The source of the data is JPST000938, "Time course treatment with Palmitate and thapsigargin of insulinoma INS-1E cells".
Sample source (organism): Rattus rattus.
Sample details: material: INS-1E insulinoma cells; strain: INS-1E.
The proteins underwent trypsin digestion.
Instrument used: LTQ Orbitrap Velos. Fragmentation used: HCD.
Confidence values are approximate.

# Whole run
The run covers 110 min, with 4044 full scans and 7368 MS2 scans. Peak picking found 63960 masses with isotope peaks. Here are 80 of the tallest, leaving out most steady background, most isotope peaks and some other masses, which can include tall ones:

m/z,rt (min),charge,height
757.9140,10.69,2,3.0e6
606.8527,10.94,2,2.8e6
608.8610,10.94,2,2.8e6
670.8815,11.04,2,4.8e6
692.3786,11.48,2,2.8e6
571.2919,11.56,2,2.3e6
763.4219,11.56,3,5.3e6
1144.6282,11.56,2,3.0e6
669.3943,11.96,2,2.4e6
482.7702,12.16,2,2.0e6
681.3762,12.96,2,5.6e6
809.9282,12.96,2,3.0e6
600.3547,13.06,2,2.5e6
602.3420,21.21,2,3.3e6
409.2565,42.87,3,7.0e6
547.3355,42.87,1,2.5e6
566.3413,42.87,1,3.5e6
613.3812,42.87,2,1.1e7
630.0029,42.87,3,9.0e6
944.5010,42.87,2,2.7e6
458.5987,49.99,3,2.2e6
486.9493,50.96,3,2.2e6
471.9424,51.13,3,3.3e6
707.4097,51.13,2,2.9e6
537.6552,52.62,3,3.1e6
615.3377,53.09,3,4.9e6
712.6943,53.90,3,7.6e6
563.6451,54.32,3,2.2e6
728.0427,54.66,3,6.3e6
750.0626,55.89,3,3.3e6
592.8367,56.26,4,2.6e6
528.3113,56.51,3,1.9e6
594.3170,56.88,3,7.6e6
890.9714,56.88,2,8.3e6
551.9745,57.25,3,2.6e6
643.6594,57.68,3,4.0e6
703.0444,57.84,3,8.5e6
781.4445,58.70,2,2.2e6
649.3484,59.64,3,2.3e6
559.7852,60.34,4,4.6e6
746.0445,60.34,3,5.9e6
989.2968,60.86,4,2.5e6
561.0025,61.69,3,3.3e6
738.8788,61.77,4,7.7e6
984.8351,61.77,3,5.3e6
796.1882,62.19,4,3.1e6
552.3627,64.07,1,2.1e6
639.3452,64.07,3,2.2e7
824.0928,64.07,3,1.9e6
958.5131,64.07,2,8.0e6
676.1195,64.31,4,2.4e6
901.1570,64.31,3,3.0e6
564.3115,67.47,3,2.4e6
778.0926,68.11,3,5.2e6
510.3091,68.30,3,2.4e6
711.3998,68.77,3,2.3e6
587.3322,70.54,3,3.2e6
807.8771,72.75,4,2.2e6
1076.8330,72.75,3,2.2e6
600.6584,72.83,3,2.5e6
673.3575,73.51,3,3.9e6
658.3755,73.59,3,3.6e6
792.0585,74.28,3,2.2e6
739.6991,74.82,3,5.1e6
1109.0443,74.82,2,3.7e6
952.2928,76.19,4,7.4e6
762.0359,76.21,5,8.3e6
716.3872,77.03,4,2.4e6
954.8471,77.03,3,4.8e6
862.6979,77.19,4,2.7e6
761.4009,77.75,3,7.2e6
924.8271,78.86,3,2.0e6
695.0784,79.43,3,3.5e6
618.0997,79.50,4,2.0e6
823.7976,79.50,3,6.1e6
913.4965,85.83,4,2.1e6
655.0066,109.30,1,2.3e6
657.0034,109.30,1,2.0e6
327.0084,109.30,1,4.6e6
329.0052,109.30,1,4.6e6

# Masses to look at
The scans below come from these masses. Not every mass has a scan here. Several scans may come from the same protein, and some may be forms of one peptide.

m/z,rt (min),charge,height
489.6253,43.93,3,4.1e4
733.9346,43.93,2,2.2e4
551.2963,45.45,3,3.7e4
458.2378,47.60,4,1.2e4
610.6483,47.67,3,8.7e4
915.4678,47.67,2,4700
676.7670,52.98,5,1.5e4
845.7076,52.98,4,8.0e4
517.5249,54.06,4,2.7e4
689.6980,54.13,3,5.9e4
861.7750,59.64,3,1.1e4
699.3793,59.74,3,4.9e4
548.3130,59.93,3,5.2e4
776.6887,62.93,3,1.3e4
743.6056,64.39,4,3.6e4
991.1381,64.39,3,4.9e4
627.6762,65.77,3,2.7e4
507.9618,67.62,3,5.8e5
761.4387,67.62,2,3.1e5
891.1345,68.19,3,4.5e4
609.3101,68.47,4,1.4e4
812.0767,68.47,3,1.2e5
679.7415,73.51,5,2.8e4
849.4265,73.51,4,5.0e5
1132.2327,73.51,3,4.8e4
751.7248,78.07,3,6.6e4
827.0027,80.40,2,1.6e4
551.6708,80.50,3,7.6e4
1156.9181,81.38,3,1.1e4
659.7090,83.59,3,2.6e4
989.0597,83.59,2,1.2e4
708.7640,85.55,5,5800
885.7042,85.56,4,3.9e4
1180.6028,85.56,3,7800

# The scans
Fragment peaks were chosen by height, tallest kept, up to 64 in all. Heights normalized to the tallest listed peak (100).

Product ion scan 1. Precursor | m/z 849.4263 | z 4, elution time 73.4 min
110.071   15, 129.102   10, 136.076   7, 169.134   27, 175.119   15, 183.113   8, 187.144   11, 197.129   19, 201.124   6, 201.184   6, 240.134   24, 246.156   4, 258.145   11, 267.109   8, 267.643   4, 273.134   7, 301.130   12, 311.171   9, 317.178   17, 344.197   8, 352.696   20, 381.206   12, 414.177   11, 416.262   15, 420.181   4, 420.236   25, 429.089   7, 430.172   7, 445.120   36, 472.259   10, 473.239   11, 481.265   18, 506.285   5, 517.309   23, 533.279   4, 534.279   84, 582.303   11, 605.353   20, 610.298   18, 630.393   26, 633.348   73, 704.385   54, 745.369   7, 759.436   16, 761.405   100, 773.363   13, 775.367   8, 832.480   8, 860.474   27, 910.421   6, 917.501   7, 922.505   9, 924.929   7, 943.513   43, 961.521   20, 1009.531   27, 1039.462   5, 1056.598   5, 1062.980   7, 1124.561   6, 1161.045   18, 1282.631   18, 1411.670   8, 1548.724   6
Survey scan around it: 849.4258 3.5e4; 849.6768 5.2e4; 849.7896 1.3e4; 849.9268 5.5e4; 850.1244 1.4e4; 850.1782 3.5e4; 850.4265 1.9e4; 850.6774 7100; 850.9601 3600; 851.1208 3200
Match: (+304.21)-DNVAGVTLPVFEHYHEGTDSYELTGLAR (prob. 0.99)
What each peak is: [(175.119, "y1"), (246.156, "y2"), (416.262, "y4"), (517.309, "y5"), (630.393, "y6"), (759.436, "y7"), (922.505, "y8"), (1009.531, "y9"), (1124.561, "y10"), (1282.631, "y12"), (1411.670, "y13"), (1548.724, "y14"), (924.929, "y16++"), (1062.980, "y18++"), (1161.045, "y20++"), (420.236, "b1"), (534.279, "b2"), (633.348, "b3"), (704.385, "b4"), (761.405, "b5"), (860.474, "b6"), (961.521, "b7"), (943.513, "b7-H2O"), (1056.598, "b8-H2O"), (506.285, "a2"), (605.353, "a3"), (832.480, "a6"), (169.134, "internal PV-CO"), (183.113, "internal VT-H2O"), (197.129, "internal PV"), (201.124, "internal VT"), (240.134, "internal GVT-H2O"), (258.145, "internal GVT"), (267.109, "internal EH"), (273.134, "internal HY-CO"), (301.130, "internal HY"), (344.197, "internal PVF"), (414.177, "internal FEH"), (430.172, "internal EHY"), (473.239, "internal PVFE"), (610.298, "internal PVFEH"), (773.363, "internal PVFEHY"), (110.071, "imm(H)"), (136.076, "imm(Y)")]

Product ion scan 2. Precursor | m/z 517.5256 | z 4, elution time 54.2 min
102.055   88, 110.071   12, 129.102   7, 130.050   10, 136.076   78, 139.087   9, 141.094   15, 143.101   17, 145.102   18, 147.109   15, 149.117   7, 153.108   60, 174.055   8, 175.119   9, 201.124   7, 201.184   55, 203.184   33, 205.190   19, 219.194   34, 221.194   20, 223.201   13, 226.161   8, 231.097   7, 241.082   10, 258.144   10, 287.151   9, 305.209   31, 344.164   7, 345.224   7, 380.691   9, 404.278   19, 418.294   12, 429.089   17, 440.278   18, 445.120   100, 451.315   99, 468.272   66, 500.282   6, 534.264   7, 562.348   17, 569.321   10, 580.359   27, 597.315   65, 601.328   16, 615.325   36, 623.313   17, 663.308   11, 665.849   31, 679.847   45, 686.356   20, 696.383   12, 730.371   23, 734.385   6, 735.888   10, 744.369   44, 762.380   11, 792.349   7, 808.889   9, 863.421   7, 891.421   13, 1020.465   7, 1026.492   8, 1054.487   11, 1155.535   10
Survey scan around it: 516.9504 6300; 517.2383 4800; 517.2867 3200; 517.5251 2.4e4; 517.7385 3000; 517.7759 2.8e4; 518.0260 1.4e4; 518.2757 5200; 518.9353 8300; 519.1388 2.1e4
Match: (+304.21)-YEVFRTEEEEK(+304.21) (prob. 0.99)
What each peak is: [(451.315, "y1"), (226.161, "y1++"), (580.359, "y2"), (686.356, "y8++"), (735.888, "y9++"), (468.272, "b1"), (597.315, "b2"), (696.383, "b3"), (500.282, "b5++"), (615.325, "b7++"), (679.847, "b8++"), (744.369, "b9++"), (808.889, "b10++"), (562.348, "y2-H2O"), (440.278, "a1"), (569.321, "a2"), (534.264, "internal FRTE"), (102.055, "imm(E)"), (136.076, "imm(Y)"), (305.209, "intact tag")]

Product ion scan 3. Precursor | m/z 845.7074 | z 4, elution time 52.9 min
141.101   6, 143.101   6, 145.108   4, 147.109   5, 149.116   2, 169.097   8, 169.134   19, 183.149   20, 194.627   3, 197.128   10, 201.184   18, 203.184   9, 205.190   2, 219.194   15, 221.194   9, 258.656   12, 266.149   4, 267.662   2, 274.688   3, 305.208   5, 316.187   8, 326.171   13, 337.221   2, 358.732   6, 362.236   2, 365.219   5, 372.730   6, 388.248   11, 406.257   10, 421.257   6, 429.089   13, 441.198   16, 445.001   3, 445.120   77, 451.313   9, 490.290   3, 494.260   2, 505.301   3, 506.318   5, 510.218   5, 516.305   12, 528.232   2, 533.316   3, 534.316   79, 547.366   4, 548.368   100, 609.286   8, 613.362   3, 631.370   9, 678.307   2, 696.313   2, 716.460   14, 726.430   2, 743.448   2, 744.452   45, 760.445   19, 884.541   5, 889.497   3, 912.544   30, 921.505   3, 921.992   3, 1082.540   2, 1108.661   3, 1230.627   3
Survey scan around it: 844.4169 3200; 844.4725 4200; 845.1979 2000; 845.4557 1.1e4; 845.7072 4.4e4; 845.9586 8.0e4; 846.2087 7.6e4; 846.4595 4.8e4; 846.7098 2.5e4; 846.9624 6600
Match: (+304.21)-TQPIPAPVEDSVSNTM(+15.99)EAK(+304.21)PDPK(+304.21) (prob. 0.90)
What each peak is: [(451.313, "y1"), (548.368, "y2"), (274.688, "y2++"), (760.445, "y4"), (921.505, "y11++"), (406.257, "b1"), (534.316, "b2"), (631.370, "b3"), (744.452, "b4"), (912.544, "b6"), (1108.661, "b8"), (889.497, "y11-CH4SO++"), (516.305, "b2-H2O"), (613.362, "b3-H2O"), (726.430, "b4-H2O"), (506.318, "a2"), (716.460, "a4"), (884.541, "a6"), (141.101, "internal PA-CO"), (169.097, "internal PA"), (169.134, "internal PV-CO"), (197.128, "internal PV"), (266.149, "internal PAP"), (326.171, "internal PVE"), (365.219, "internal PAPV"), (441.198, "internal PVED"), (494.260, "internal PAPVE"), (528.232, "internal PVEDS"), (609.286, "internal PAPVED"), (305.208, "intact tag"), (921.992, "y11++ isotope")]

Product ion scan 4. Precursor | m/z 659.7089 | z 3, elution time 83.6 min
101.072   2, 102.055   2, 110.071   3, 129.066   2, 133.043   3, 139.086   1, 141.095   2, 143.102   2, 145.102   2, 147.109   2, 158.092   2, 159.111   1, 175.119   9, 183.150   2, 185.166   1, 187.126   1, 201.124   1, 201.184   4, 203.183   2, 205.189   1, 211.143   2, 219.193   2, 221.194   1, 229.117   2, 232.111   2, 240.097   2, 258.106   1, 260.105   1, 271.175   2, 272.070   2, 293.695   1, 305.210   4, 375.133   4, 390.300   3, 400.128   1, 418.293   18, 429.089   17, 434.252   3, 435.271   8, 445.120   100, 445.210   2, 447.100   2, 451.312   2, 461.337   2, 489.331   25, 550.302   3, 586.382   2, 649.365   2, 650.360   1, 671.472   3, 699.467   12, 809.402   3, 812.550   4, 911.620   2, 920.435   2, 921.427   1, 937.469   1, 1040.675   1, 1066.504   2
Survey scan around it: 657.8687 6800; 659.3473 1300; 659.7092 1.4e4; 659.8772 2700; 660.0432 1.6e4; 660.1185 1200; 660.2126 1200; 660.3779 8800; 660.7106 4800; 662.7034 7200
Match: (+304.21)-LAPLLVEQC(+57.02)VDFIR (prob. 0.99)
What each peak is: [(175.119, "y1"), (435.271, "y3"), (550.302, "y4"), (649.365, "y5"), (809.402, "y6"), (937.469, "y7"), (1066.504, "y8"), (418.293, "b1"), (489.331, "b2"), (586.382, "b3"), (699.467, "b4"), (812.550, "b5"), (911.620, "b6"), (1040.675, "b7"), (158.092, "y1-NH3"), (271.175, "y2-NH3"), (920.435, "y7-NH3"), (390.300, "a1"), (461.337, "a2"), (671.472, "a4"), (375.133, "internal C(+57.02)VD"), (101.072, "imm(Q)"), (102.055, "imm(E)"), (133.043, "imm(C(cam))"), (305.210, "intact tag"), (650.360, "y5 isotope"), (921.427, "y7-NH3 isotope")]

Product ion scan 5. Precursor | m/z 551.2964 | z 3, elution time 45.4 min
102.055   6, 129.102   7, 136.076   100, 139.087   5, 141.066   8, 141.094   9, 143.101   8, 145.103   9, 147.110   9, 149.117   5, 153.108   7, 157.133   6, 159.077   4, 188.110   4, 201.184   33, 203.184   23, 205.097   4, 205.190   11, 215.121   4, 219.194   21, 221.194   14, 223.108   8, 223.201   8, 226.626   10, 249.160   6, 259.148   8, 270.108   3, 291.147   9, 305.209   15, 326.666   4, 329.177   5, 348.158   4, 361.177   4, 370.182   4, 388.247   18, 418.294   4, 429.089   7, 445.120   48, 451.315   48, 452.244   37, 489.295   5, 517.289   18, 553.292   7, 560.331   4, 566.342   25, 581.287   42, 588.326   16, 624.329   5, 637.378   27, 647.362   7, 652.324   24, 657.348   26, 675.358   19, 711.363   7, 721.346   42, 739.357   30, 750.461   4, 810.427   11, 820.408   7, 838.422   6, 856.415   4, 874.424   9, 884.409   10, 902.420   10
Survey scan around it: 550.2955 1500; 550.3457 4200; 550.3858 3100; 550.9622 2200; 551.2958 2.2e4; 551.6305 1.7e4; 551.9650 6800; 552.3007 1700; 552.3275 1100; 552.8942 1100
Match: (+304.21)-M(+15.99)EASYLADK(+304.21) (prob. 0.99)
What each peak is: [(451.315, "y1"), (566.342, "y2"), (637.378, "y3"), (750.461, "y4"), (452.244, "b1"), (581.287, "b2"), (652.324, "b3"), (739.357, "b4"), (902.420, "b5"), (517.289, "b2-CH4SO"), (588.326, "b3-CH4SO"), (675.358, "b4-CH4SO"), (721.346, "b4-H2O"), (838.422, "b5-CH4SO"), (884.409, "b5-H2O"), (553.292, "a2"), (624.329, "a3"), (711.363, "a4"), (874.424, "a5"), (141.066, "internal AS-H2O"), (159.077, "internal AS"), (102.055, "imm(E)"), (136.076, "imm(Y)"), (305.209, "intact tag")]

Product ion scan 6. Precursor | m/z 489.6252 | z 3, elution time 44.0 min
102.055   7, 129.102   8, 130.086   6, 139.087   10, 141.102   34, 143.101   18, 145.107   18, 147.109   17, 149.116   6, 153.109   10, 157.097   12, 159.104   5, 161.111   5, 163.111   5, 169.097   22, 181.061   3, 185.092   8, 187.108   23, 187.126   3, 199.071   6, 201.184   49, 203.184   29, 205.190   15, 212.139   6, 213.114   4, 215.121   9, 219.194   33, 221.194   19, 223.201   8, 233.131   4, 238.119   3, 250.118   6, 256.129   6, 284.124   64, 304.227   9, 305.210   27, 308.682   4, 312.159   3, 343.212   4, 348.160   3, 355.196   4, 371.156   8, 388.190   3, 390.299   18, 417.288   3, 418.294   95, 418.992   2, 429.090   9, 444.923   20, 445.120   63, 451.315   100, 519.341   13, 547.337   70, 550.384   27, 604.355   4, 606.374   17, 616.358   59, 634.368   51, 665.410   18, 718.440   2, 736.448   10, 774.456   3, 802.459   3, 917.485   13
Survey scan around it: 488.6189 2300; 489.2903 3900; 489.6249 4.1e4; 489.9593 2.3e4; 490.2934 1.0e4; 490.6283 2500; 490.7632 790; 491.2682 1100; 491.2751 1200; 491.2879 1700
Match: (+304.21)-LESPADVK(+304.21) (prob. 0.99)
What each peak is: [(451.315, "y1"), (550.384, "y2"), (665.410, "y3"), (736.448, "y4"), (418.294, "b1"), (547.337, "b2"), (634.368, "b3"), (802.459, "b5"), (917.485, "b6"), (718.440, "y4-H2O"), (616.358, "b3-H2O"), (390.299, "a1"), (519.341, "a2"), (606.374, "a3"), (774.456, "a5"), (141.102, "internal PA-CO"), (157.097, "internal SP-CO"), (169.097, "internal PA"), (185.092, "internal SP"), (238.119, "internal SPA-H2O"), (256.129, "internal SPA"), (284.124, "internal PAD"), (371.156, "internal SPAD"), (102.055, "imm(E)"), (305.210, "intact tag")]

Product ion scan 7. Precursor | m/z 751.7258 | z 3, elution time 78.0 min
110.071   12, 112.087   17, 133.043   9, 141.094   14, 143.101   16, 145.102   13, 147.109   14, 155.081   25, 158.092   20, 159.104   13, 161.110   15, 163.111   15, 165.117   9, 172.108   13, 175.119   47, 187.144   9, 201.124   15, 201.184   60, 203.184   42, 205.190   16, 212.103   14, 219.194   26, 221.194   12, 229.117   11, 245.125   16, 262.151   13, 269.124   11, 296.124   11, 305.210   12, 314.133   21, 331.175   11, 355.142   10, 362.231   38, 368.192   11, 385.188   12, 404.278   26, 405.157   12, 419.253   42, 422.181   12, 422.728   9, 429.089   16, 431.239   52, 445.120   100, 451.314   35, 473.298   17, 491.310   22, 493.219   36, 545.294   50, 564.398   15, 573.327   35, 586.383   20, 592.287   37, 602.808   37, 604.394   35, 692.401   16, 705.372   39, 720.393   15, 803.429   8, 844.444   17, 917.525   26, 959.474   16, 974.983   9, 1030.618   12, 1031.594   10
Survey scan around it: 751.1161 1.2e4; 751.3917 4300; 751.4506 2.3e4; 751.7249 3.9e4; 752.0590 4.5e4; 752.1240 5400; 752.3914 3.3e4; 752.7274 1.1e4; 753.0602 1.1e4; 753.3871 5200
Match: (+304.21)-GGPGFTLDDLDRLVAC(+57.02)SR (prob. 0.99)
What each peak is: [(175.119, "y1"), (262.151, "y2"), (422.181, "y3"), (493.219, "y4"), (592.287, "y5"), (705.372, "y6"), (431.239, "y7++"), (545.294, "y9++"), (602.808, "y10++"), (362.231, "b1"), (419.253, "b2"), (573.327, "b4"), (720.393, "b5"), (158.092, "y1-NH3"), (245.125, "y2-NH3"), (405.157, "y3-NH3"), (844.444, "y7-NH3"), (422.728, "y7-NH3++"), (959.474, "y8-NH3"), (803.429, "b6-H2O"), (692.401, "a5"), (212.103, "internal GPG"), (112.087, "imm(R-NH3)"), (133.043, "imm(C(cam))"), (305.210, "intact tag")]

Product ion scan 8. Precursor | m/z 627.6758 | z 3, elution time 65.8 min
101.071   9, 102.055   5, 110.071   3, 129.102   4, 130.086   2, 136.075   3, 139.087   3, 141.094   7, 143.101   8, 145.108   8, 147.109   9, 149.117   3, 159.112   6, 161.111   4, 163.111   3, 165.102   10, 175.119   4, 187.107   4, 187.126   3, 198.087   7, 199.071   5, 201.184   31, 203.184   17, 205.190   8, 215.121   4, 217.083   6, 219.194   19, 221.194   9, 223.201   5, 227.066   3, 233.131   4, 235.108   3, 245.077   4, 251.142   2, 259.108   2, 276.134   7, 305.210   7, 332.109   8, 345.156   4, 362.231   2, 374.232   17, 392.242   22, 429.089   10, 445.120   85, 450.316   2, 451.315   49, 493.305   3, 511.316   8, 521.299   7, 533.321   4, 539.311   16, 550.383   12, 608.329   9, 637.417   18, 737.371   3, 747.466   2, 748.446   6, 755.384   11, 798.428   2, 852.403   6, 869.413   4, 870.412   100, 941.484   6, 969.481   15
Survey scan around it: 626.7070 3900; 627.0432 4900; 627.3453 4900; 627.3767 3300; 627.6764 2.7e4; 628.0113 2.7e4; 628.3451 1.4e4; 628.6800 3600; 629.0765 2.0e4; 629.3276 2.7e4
Match: (+304.21)-SFSEDVFQSVK(+304.21) (prob. 0.99)
What each peak is: [(451.315, "y1"), (550.383, "y2"), (637.417, "y3"), (392.242, "b1"), (539.311, "b2"), (755.384, "b4"), (870.412, "b5"), (969.481, "b6"), (747.466, "y4-H2O"), (748.446, "y4-NH3"), (374.232, "y4-H2O++"), (521.299, "b2-H2O"), (608.329, "b3-H2O"), (737.371, "b4-H2O"), (852.403, "b5-H2O"), (511.316, "a2"), (941.484, "a6"), (159.112, "internal SV-CO"), (187.107, "internal SV"), (199.071, "internal SE-H2O"), (217.083, "internal SE"), (227.066, "internal ED-H2O"), (235.108, "internal FS"), (245.077, "internal ED"), (276.134, "internal FQ"), (332.109, "internal SED"), (101.071, "imm(Q)"), (102.055, "imm(E)"), (305.210, "intact tag")]

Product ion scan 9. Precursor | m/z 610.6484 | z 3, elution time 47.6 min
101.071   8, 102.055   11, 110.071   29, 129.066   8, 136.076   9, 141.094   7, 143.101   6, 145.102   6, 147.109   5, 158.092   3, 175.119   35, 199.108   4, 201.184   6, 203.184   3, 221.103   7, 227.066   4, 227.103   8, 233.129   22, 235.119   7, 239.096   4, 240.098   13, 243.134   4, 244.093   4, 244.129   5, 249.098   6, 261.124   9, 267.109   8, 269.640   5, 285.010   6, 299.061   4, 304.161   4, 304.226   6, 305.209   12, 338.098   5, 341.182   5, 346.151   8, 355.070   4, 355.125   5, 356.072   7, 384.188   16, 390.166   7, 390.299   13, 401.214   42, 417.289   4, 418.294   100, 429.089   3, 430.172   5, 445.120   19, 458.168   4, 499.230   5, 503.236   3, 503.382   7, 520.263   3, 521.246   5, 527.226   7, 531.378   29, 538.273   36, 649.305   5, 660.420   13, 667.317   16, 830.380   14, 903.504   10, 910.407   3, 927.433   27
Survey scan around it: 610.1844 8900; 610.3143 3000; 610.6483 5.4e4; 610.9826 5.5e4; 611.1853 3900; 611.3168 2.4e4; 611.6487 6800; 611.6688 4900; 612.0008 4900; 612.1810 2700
Match: (+304.21)-LIEQDPYEHPER (prob. 0.99)
What each peak is: [(175.119, "y1"), (304.161, "y2"), (401.214, "y3"), (538.273, "y4"), (269.640, "y4++"), (667.317, "y5"), (830.380, "y6"), (927.433, "y7"), (418.294, "b1"), (531.378, "b2"), (660.420, "b3"), (903.504, "b5"), (158.092, "y1-NH3"), (384.188, "y3-NH3"), (520.263, "y4-H2O"), (521.246, "y4-NH3"), (261.124, "y4-NH3++"), (649.305, "y5-H2O"), (910.407, "y7-NH3"), (390.299, "a1"), (503.382, "a2"), (199.108, "internal PE-CO"), (227.103, "internal PE"), (235.119, "internal HP"), (243.134, "internal IE"), (244.093, "internal QD"), (249.098, "internal EH-H2O"), (267.109, "internal EH"), (390.166, "internal PYE"), (430.172, "internal YEH"), (527.226, "internal PYEH"), (101.071, "imm(Q)"), (102.055, "imm(E)"), (110.071, "imm(H)"), (136.076, "imm(Y)"), (305.209, "intact tag")]

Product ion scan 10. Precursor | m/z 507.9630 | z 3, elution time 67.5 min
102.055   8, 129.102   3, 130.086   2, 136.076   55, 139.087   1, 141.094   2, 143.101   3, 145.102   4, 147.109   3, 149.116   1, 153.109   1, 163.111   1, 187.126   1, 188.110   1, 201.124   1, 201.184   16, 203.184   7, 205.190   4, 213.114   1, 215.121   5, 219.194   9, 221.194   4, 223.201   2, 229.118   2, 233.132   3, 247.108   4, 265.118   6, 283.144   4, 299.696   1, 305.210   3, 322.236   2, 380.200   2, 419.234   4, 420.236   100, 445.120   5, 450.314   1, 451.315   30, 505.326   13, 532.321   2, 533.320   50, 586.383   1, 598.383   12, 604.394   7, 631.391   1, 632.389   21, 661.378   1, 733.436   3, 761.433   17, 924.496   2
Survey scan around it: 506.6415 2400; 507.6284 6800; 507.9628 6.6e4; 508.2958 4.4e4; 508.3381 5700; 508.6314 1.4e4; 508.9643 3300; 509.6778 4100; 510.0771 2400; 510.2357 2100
Match: (+304.21)-DLVEYFK(+304.21) (prob. 0.99)
What each peak is: [(451.315, "y1"), (598.383, "y2"), (299.696, "y2++"), (420.236, "b1"), (533.320, "b2"), (632.389, "b3"), (761.433, "b4"), (924.496, "b5"), (505.326, "a2"), (604.394, "a3"), (733.436, "a4"), (201.124, "internal VE-CO"), (229.118, "internal VE"), (102.055, "imm(E)"), (136.076, "imm(Y)"), (305.210, "intact tag")]

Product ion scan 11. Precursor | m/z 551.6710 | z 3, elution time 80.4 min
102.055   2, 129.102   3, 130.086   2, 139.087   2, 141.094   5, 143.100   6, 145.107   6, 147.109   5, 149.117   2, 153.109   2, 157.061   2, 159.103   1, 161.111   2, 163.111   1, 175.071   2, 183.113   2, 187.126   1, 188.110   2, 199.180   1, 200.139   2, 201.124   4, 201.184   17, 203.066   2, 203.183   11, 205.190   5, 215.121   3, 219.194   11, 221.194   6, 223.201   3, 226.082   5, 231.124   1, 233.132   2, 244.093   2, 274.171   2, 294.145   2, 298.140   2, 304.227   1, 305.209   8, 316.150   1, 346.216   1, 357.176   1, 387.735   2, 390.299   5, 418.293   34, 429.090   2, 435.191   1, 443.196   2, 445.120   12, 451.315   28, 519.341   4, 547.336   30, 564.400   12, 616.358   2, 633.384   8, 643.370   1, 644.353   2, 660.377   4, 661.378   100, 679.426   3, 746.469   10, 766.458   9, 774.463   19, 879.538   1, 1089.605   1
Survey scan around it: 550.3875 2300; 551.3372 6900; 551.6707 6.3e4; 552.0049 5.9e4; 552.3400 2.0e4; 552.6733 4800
Match: (+304.21)-LENIISDLK(+304.21) (prob. 0.99)
What each peak is: [(451.315, "y1"), (564.400, "y2"), (679.426, "y3"), (766.458, "y4"), (879.538, "y5"), (418.293, "b1"), (547.336, "b2"), (661.378, "b3"), (774.463, "b4"), (1089.605, "b7"), (643.370, "b3-H2O"), (644.353, "b3-NH3"), (390.299, "a1"), (519.341, "a2"), (633.384, "a3"), (746.469, "a4"), (175.071, "internal SD-CO"), (183.113, "internal IS-H2O"), (201.124, "internal IS"), (203.066, "internal SD"), (226.082, "internal EN-H2O"), (244.093, "internal EN"), (298.140, "internal ISD-H2O"), (316.150, "internal ISD"), (357.176, "internal ENI"), (102.055, "imm(E)"), (305.209, "intact tag")]

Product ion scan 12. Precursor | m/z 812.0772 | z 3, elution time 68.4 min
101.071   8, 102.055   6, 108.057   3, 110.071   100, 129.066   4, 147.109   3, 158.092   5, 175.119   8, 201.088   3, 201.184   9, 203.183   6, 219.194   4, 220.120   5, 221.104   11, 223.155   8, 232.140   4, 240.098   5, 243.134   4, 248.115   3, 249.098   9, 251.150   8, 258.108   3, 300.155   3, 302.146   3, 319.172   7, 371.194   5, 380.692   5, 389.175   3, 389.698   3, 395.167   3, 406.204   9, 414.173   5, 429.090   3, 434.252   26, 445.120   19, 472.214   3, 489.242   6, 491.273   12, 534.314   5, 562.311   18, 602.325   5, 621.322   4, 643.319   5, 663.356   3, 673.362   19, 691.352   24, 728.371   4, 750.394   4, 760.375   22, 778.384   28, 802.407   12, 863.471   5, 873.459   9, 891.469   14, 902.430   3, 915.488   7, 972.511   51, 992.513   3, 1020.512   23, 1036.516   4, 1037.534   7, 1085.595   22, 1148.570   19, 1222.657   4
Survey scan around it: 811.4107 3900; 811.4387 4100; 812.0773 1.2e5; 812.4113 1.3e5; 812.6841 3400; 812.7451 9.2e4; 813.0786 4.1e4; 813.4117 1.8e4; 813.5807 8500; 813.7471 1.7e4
Match: (+304.21)-EGAESLEQHLGLEALM(+15.99)SSGR (prob. 0.99)
What each peak is: [(175.119, "y1"), (232.140, "y2"), (319.172, "y3"), (406.204, "y4"), (1036.516, "y10"), (434.252, "b1"), (491.273, "b2"), (562.311, "b3"), (691.352, "b4"), (778.384, "b5"), (891.469, "b6"), (1020.512, "b7"), (1148.570, "b8"), (643.319, "b9++"), (728.371, "b11++"), (158.092, "y1-NH3"), (108.057, "y2-NH3++"), (302.146, "y3-NH3"), (389.175, "y4-NH3"), (489.242, "y5-CH4SO"), (602.325, "y6-CH4SO"), (673.362, "y7-CH4SO"), (802.407, "y8-CH4SO"), (915.488, "y9-CH4SO"), (972.511, "y10-CH4SO"), (1085.595, "y11-CH4SO"), (1222.657, "y12-CH4SO"), (760.375, "b5-H2O"), (873.459, "b6-H2O"), (534.314, "a3"), (663.356, "a4"), (750.394, "a5"), (863.471, "a6"), (992.513, "a7"), (129.066, "internal GA"), (201.088, "internal AE"), (223.155, "internal HL-CO"), (240.098, "internal EQ-H2O"), (243.134, "internal LE"), (251.150, "internal HL"), (258.108, "internal EQ"), (300.155, "internal GLE"), (371.194, "internal LEQ"), (395.167, "internal EQH"), (101.071, "imm(Q)"), (102.055, "imm(E)"), (110.071, "imm(H)")]

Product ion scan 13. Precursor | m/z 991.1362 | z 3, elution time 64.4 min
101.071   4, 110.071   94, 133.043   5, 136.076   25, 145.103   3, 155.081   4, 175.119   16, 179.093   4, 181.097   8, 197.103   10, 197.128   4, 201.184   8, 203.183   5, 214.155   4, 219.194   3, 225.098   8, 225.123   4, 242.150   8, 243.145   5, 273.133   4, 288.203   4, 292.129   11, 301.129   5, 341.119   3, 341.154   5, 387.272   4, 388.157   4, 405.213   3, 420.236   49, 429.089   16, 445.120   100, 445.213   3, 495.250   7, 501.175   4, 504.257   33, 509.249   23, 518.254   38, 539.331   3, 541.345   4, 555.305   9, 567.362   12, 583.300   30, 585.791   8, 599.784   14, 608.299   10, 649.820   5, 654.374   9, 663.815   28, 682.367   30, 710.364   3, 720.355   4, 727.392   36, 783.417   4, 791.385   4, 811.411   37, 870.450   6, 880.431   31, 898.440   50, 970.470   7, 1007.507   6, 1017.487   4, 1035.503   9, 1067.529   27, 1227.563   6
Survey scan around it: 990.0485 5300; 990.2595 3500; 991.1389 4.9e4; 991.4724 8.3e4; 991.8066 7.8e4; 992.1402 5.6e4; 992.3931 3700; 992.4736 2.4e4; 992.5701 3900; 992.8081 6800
Match: (+304.21)-DYVESHYQLQLC(+57.02)PGADC(+57.02)PM(+15.99)VIR (prob. 0.99)
What each peak is: [(175.119, "y1"), (288.203, "y2"), (387.272, "y3"), (791.385, "y6"), (420.236, "b1"), (583.300, "b2"), (682.367, "b3"), (811.411, "b4"), (898.440, "b5"), (1035.503, "b6"), (518.254, "b6++"), (599.784, "b7++"), (663.815, "b8++"), (720.355, "b9++"), (567.362, "y5-CH4SO"), (727.392, "y6-CH4SO"), (970.470, "y9-CH4SO"), (1067.529, "y10-CH4SO"), (1227.563, "y11-CH4SO"), (880.431, "b5-H2O"), (1017.487, "b6-H2O"), (509.249, "b6-H2O++"), (555.305, "a2"), (654.374, "a3"), (783.417, "a4"), (870.450, "a5"), (1007.507, "a6"), (155.081, "internal PG"), (197.103, "internal SH-CO"), (214.155, "internal QL-CO"), (225.098, "internal SH"), (242.150, "internal QL"), (273.133, "internal HY-CO"), (292.129, "internal YQ"), (301.129, "internal HY"), (388.157, "internal SHY"), (405.213, "internal YQL"), (501.175, "internal PGADC(+57.02)"), (101.071, "imm(Q)"), (110.071, "imm(H)"), (133.043, "imm(C(cam))"), (136.076, "imm(Y)")]

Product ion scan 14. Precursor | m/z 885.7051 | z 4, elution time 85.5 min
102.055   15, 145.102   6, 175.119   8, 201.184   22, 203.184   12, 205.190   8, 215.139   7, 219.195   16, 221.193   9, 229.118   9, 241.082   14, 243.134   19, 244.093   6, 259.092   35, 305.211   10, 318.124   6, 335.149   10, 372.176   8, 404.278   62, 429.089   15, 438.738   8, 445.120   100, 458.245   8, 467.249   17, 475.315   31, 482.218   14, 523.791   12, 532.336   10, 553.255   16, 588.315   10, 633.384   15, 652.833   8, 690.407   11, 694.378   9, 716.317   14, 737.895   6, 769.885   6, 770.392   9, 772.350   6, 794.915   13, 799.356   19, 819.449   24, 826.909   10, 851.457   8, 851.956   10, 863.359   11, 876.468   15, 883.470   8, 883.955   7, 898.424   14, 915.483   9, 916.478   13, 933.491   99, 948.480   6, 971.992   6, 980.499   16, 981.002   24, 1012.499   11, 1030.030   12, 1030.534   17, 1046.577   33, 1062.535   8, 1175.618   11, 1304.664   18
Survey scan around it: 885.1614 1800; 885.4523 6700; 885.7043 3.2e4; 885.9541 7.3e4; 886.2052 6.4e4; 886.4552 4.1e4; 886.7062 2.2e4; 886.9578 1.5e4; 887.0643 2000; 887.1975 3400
Match: (+304.21)-VAGTGEGGLEELVEELNSGK(+304.21)VM(+15.99)YAFC(+57.02)R (prob. 0.99)
What each peak is: [(175.119, "y1"), (335.149, "y2"), (482.218, "y3"), (553.255, "y4"), (716.317, "y5"), (863.359, "y6"), (769.885, "y10++"), (826.909, "y11++"), (1012.499, "y14++"), (404.278, "b1"), (475.315, "b2"), (532.336, "b3"), (633.384, "b4"), (690.407, "b5"), (819.449, "b6"), (876.468, "b7"), (933.491, "b8"), (1046.577, "b9"), (1175.618, "b10"), (1304.664, "b11"), (318.124, "y2-NH3"), (799.356, "y6-CH4SO"), (898.424, "y7-CH4SO"), (737.895, "y10-CH4SO++"), (794.915, "y11-CH4SO++"), (980.499, "y14-CH4SO++"), (915.483, "b8-H2O"), (215.139, "internal LE-CO"), (229.118, "internal VE"), (241.082, "internal EE-H2O"), (243.134, "internal LE"), (244.093, "internal GEG"), (259.092, "internal EE"), (372.176, "internal LEE"), (102.055, "imm(E)"), (305.211, "intact tag"), (770.392, "y10++ isotope"), (981.002, "y14-CH4SO++ isotope")]

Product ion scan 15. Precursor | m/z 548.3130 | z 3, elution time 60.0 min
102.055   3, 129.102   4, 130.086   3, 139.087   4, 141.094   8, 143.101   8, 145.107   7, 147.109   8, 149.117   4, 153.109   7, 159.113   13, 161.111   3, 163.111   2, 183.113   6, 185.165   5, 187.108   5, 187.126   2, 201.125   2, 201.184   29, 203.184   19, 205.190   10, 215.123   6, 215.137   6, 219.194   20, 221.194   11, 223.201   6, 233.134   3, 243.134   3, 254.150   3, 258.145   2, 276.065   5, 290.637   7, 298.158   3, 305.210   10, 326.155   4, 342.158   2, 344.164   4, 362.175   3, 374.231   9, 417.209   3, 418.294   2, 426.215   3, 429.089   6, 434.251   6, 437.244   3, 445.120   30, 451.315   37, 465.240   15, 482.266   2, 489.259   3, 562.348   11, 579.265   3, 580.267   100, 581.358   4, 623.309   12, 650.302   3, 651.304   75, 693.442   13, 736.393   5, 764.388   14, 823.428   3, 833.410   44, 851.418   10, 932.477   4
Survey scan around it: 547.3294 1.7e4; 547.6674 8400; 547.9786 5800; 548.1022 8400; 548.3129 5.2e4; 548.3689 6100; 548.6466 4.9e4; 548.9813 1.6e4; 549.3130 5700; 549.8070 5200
Match: (+304.21)-C(+57.02)DAISVLEK(+304.21) (prob. 0.99)
What each peak is: [(451.315, "y1"), (693.442, "y3"), (465.240, "b1"), (580.267, "b2"), (651.304, "b3"), (764.388, "b4"), (851.418, "b5"), (562.348, "y2-H2O"), (833.410, "b5-H2O"), (932.477, "b6-H2O"), (437.244, "a1"), (623.309, "a3"), (736.393, "a4"), (823.428, "a5"), (159.113, "internal SV-CO"), (183.113, "internal IS-H2O"), (187.108, "internal SV"), (201.125, "internal IS"), (215.137, "internal LE-CO"), (243.134, "internal LE"), (102.055, "imm(E)"), (305.210, "intact tag")]

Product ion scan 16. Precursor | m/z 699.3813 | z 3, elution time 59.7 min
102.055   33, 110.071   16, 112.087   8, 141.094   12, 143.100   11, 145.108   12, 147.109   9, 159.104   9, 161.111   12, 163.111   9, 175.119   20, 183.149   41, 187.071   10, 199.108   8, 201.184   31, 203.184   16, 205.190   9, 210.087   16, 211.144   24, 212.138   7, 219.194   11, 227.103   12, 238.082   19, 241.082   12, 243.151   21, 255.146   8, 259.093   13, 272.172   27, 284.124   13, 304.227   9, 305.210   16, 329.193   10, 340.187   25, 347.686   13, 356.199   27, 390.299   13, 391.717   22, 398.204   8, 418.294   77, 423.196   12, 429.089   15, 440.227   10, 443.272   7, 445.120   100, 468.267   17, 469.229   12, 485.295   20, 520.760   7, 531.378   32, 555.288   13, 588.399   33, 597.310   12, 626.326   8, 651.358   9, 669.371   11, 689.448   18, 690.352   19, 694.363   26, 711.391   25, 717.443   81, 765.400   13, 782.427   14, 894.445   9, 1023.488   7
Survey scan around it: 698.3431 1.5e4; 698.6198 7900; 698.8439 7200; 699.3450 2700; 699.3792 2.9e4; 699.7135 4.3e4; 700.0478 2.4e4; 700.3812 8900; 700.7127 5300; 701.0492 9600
Match: (+304.21)-LLGEPLEEEAPEGRPR (prob. 0.99)
What each peak is: [(175.119, "y1"), (272.172, "y2"), (485.295, "y4"), (243.151, "y4++"), (711.391, "y6"), (356.199, "y6++"), (782.427, "y7"), (391.717, "y7++"), (520.760, "y9++"), (690.352, "y12++"), (418.294, "b1"), (531.378, "b2"), (588.399, "b3"), (717.443, "b4"), (255.146, "y2-NH3"), (468.267, "y4-NH3"), (597.310, "y5-NH3"), (694.363, "y6-NH3"), (347.686, "y6-NH3++"), (765.400, "y7-NH3"), (894.445, "y8-NH3"), (1023.488, "y9-NH3"), (390.299, "a1"), (689.448, "a4"), (183.149, "internal PL-CO"), (187.071, "internal GE"), (199.108, "internal EP-CO"), (211.144, "internal PL"), (227.103, "internal EP"), (241.082, "internal EE-H2O"), (259.093, "internal EE"), (284.124, "internal GEP"), (340.187, "internal EPL"), (440.227, "internal PEGR"), (469.229, "internal EPLE"), (102.055, "imm(E)"), (112.087, "imm(R-NH3)"), (305.210, "intact tag")]

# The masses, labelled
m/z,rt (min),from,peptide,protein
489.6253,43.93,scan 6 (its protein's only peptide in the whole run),(+304.21)-LESPADVK(+304.21),Nbeal2 (rests on one peptide)
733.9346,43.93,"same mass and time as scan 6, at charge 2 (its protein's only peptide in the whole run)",(+304.21)-LESPADVK(+304.21),Nbeal2 (rests on one peptide)
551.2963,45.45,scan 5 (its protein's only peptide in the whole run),(+304.21)-M(+15.99)EASYLADK(+304.21),Gcc1 (rests on one peptide)
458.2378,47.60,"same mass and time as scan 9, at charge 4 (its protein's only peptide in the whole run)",(+304.21)-LIEQDPYEHPER,Ptpn23 (rests on one peptide)
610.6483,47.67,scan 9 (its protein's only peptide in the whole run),(+304.21)-LIEQDPYEHPER,Ptpn23 (rests on one peptide)
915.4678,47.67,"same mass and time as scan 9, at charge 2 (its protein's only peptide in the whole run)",(+304.21)-LIEQDPYEHPER,Ptpn23 (rests on one peptide)
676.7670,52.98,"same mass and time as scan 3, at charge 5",(+304.21)-TQPIPAPVEDSVSNTM(+15.99)EAK(+304.21)PDPK(+304.21),Ckap5
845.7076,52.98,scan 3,(+304.21)-TQPIPAPVEDSVSNTM(+15.99)EAK(+304.21)PDPK(+304.21),Ckap5
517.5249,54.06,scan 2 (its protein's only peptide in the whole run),(+304.21)-YEVFRTEEEEK(+304.21),Uchl3 (rests on one peptide)
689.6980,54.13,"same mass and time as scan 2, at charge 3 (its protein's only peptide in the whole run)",(+304.21)-YEVFRTEEEEK(+304.21),Uchl3 (rests on one peptide)
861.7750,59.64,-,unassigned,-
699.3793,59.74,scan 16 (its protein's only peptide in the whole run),(+304.21)-LLGEPLEEEAPEGRPR,Eid2 (rests on one peptide)
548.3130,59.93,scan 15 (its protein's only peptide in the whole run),(+304.21)-C(+57.02)DAISVLEK(+304.21),Dync1li1 (rests on one peptide)
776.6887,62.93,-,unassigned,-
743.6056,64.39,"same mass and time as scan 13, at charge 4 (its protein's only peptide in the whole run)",(+304.21)-DYVESHYQLQLC(+57.02)PGADC(+57.02)PM(+15.99)VIR,Arih2 (rests on one peptide)
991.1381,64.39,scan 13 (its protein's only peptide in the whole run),(+304.21)-DYVESHYQLQLC(+57.02)PGADC(+57.02)PM(+15.99)VIR,Arih2 (rests on one peptide)
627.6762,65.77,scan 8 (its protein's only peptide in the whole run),(+304.21)-SFSEDVFQSVK(+304.21),Akap11 (rests on one peptide)
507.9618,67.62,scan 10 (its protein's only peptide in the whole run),(+304.21)-DLVEYFK(+304.21),Atl2 (rests on one peptide)
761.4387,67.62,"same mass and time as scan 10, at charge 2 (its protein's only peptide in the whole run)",(+304.21)-DLVEYFK(+304.21),Atl2 (rests on one peptide)
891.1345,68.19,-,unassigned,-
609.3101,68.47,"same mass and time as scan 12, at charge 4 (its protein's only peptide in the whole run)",(+304.21)-EGAESLEQHLGLEALM(+15.99)SSGR,Sesn2 (rests on one peptide)
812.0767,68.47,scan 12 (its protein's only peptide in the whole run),(+304.21)-EGAESLEQHLGLEALM(+15.99)SSGR,Sesn2 (rests on one peptide)
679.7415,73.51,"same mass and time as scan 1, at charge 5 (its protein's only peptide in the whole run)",(+304.21)-DNVAGVTLPVFEHYHEGTDSYELTGLAR,Atp6v1d (rests on one peptide)
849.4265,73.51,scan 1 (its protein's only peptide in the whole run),(+304.21)-DNVAGVTLPVFEHYHEGTDSYELTGLAR,Atp6v1d (rests on one peptide)
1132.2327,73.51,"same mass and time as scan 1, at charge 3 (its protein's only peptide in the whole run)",(+304.21)-DNVAGVTLPVFEHYHEGTDSYELTGLAR,Atp6v1d (rests on one peptide)
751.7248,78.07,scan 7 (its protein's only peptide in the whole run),(+304.21)-GGPGFTLDDLDRLVAC(+57.02)SR,Bcar1 (rests on one peptide)
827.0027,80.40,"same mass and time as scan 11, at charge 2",(+304.21)-LENIISDLK(+304.21),Vps13a
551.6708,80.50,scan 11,(+304.21)-LENIISDLK(+304.21),Vps13a
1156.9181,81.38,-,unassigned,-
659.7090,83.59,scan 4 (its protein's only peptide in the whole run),(+304.21)-LAPLLVEQC(+57.02)VDFIR,Arhgap22 (rests on one peptide)
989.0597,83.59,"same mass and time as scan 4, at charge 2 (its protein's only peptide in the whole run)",(+304.21)-LAPLLVEQC(+57.02)VDFIR,Arhgap22 (rests on one peptide)
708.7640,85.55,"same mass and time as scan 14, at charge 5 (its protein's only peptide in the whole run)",(+304.21)-VAGTGEGGLEELVEELNSGK(+304.21)VM(+15.99)YAFC(+57.02)R,Dbnl (rests on one peptide)
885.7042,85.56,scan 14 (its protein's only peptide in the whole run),(+304.21)-VAGTGEGGLEELVEELNSGK(+304.21)VM(+15.99)YAFC(+57.02)R,Dbnl (rests on one peptide)
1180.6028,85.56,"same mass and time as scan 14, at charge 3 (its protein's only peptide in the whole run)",(+304.21)-VAGTGEGGLEELVEELNSGK(+304.21)VM(+15.99)YAFC(+57.02)R,Dbnl (rests on one peptide)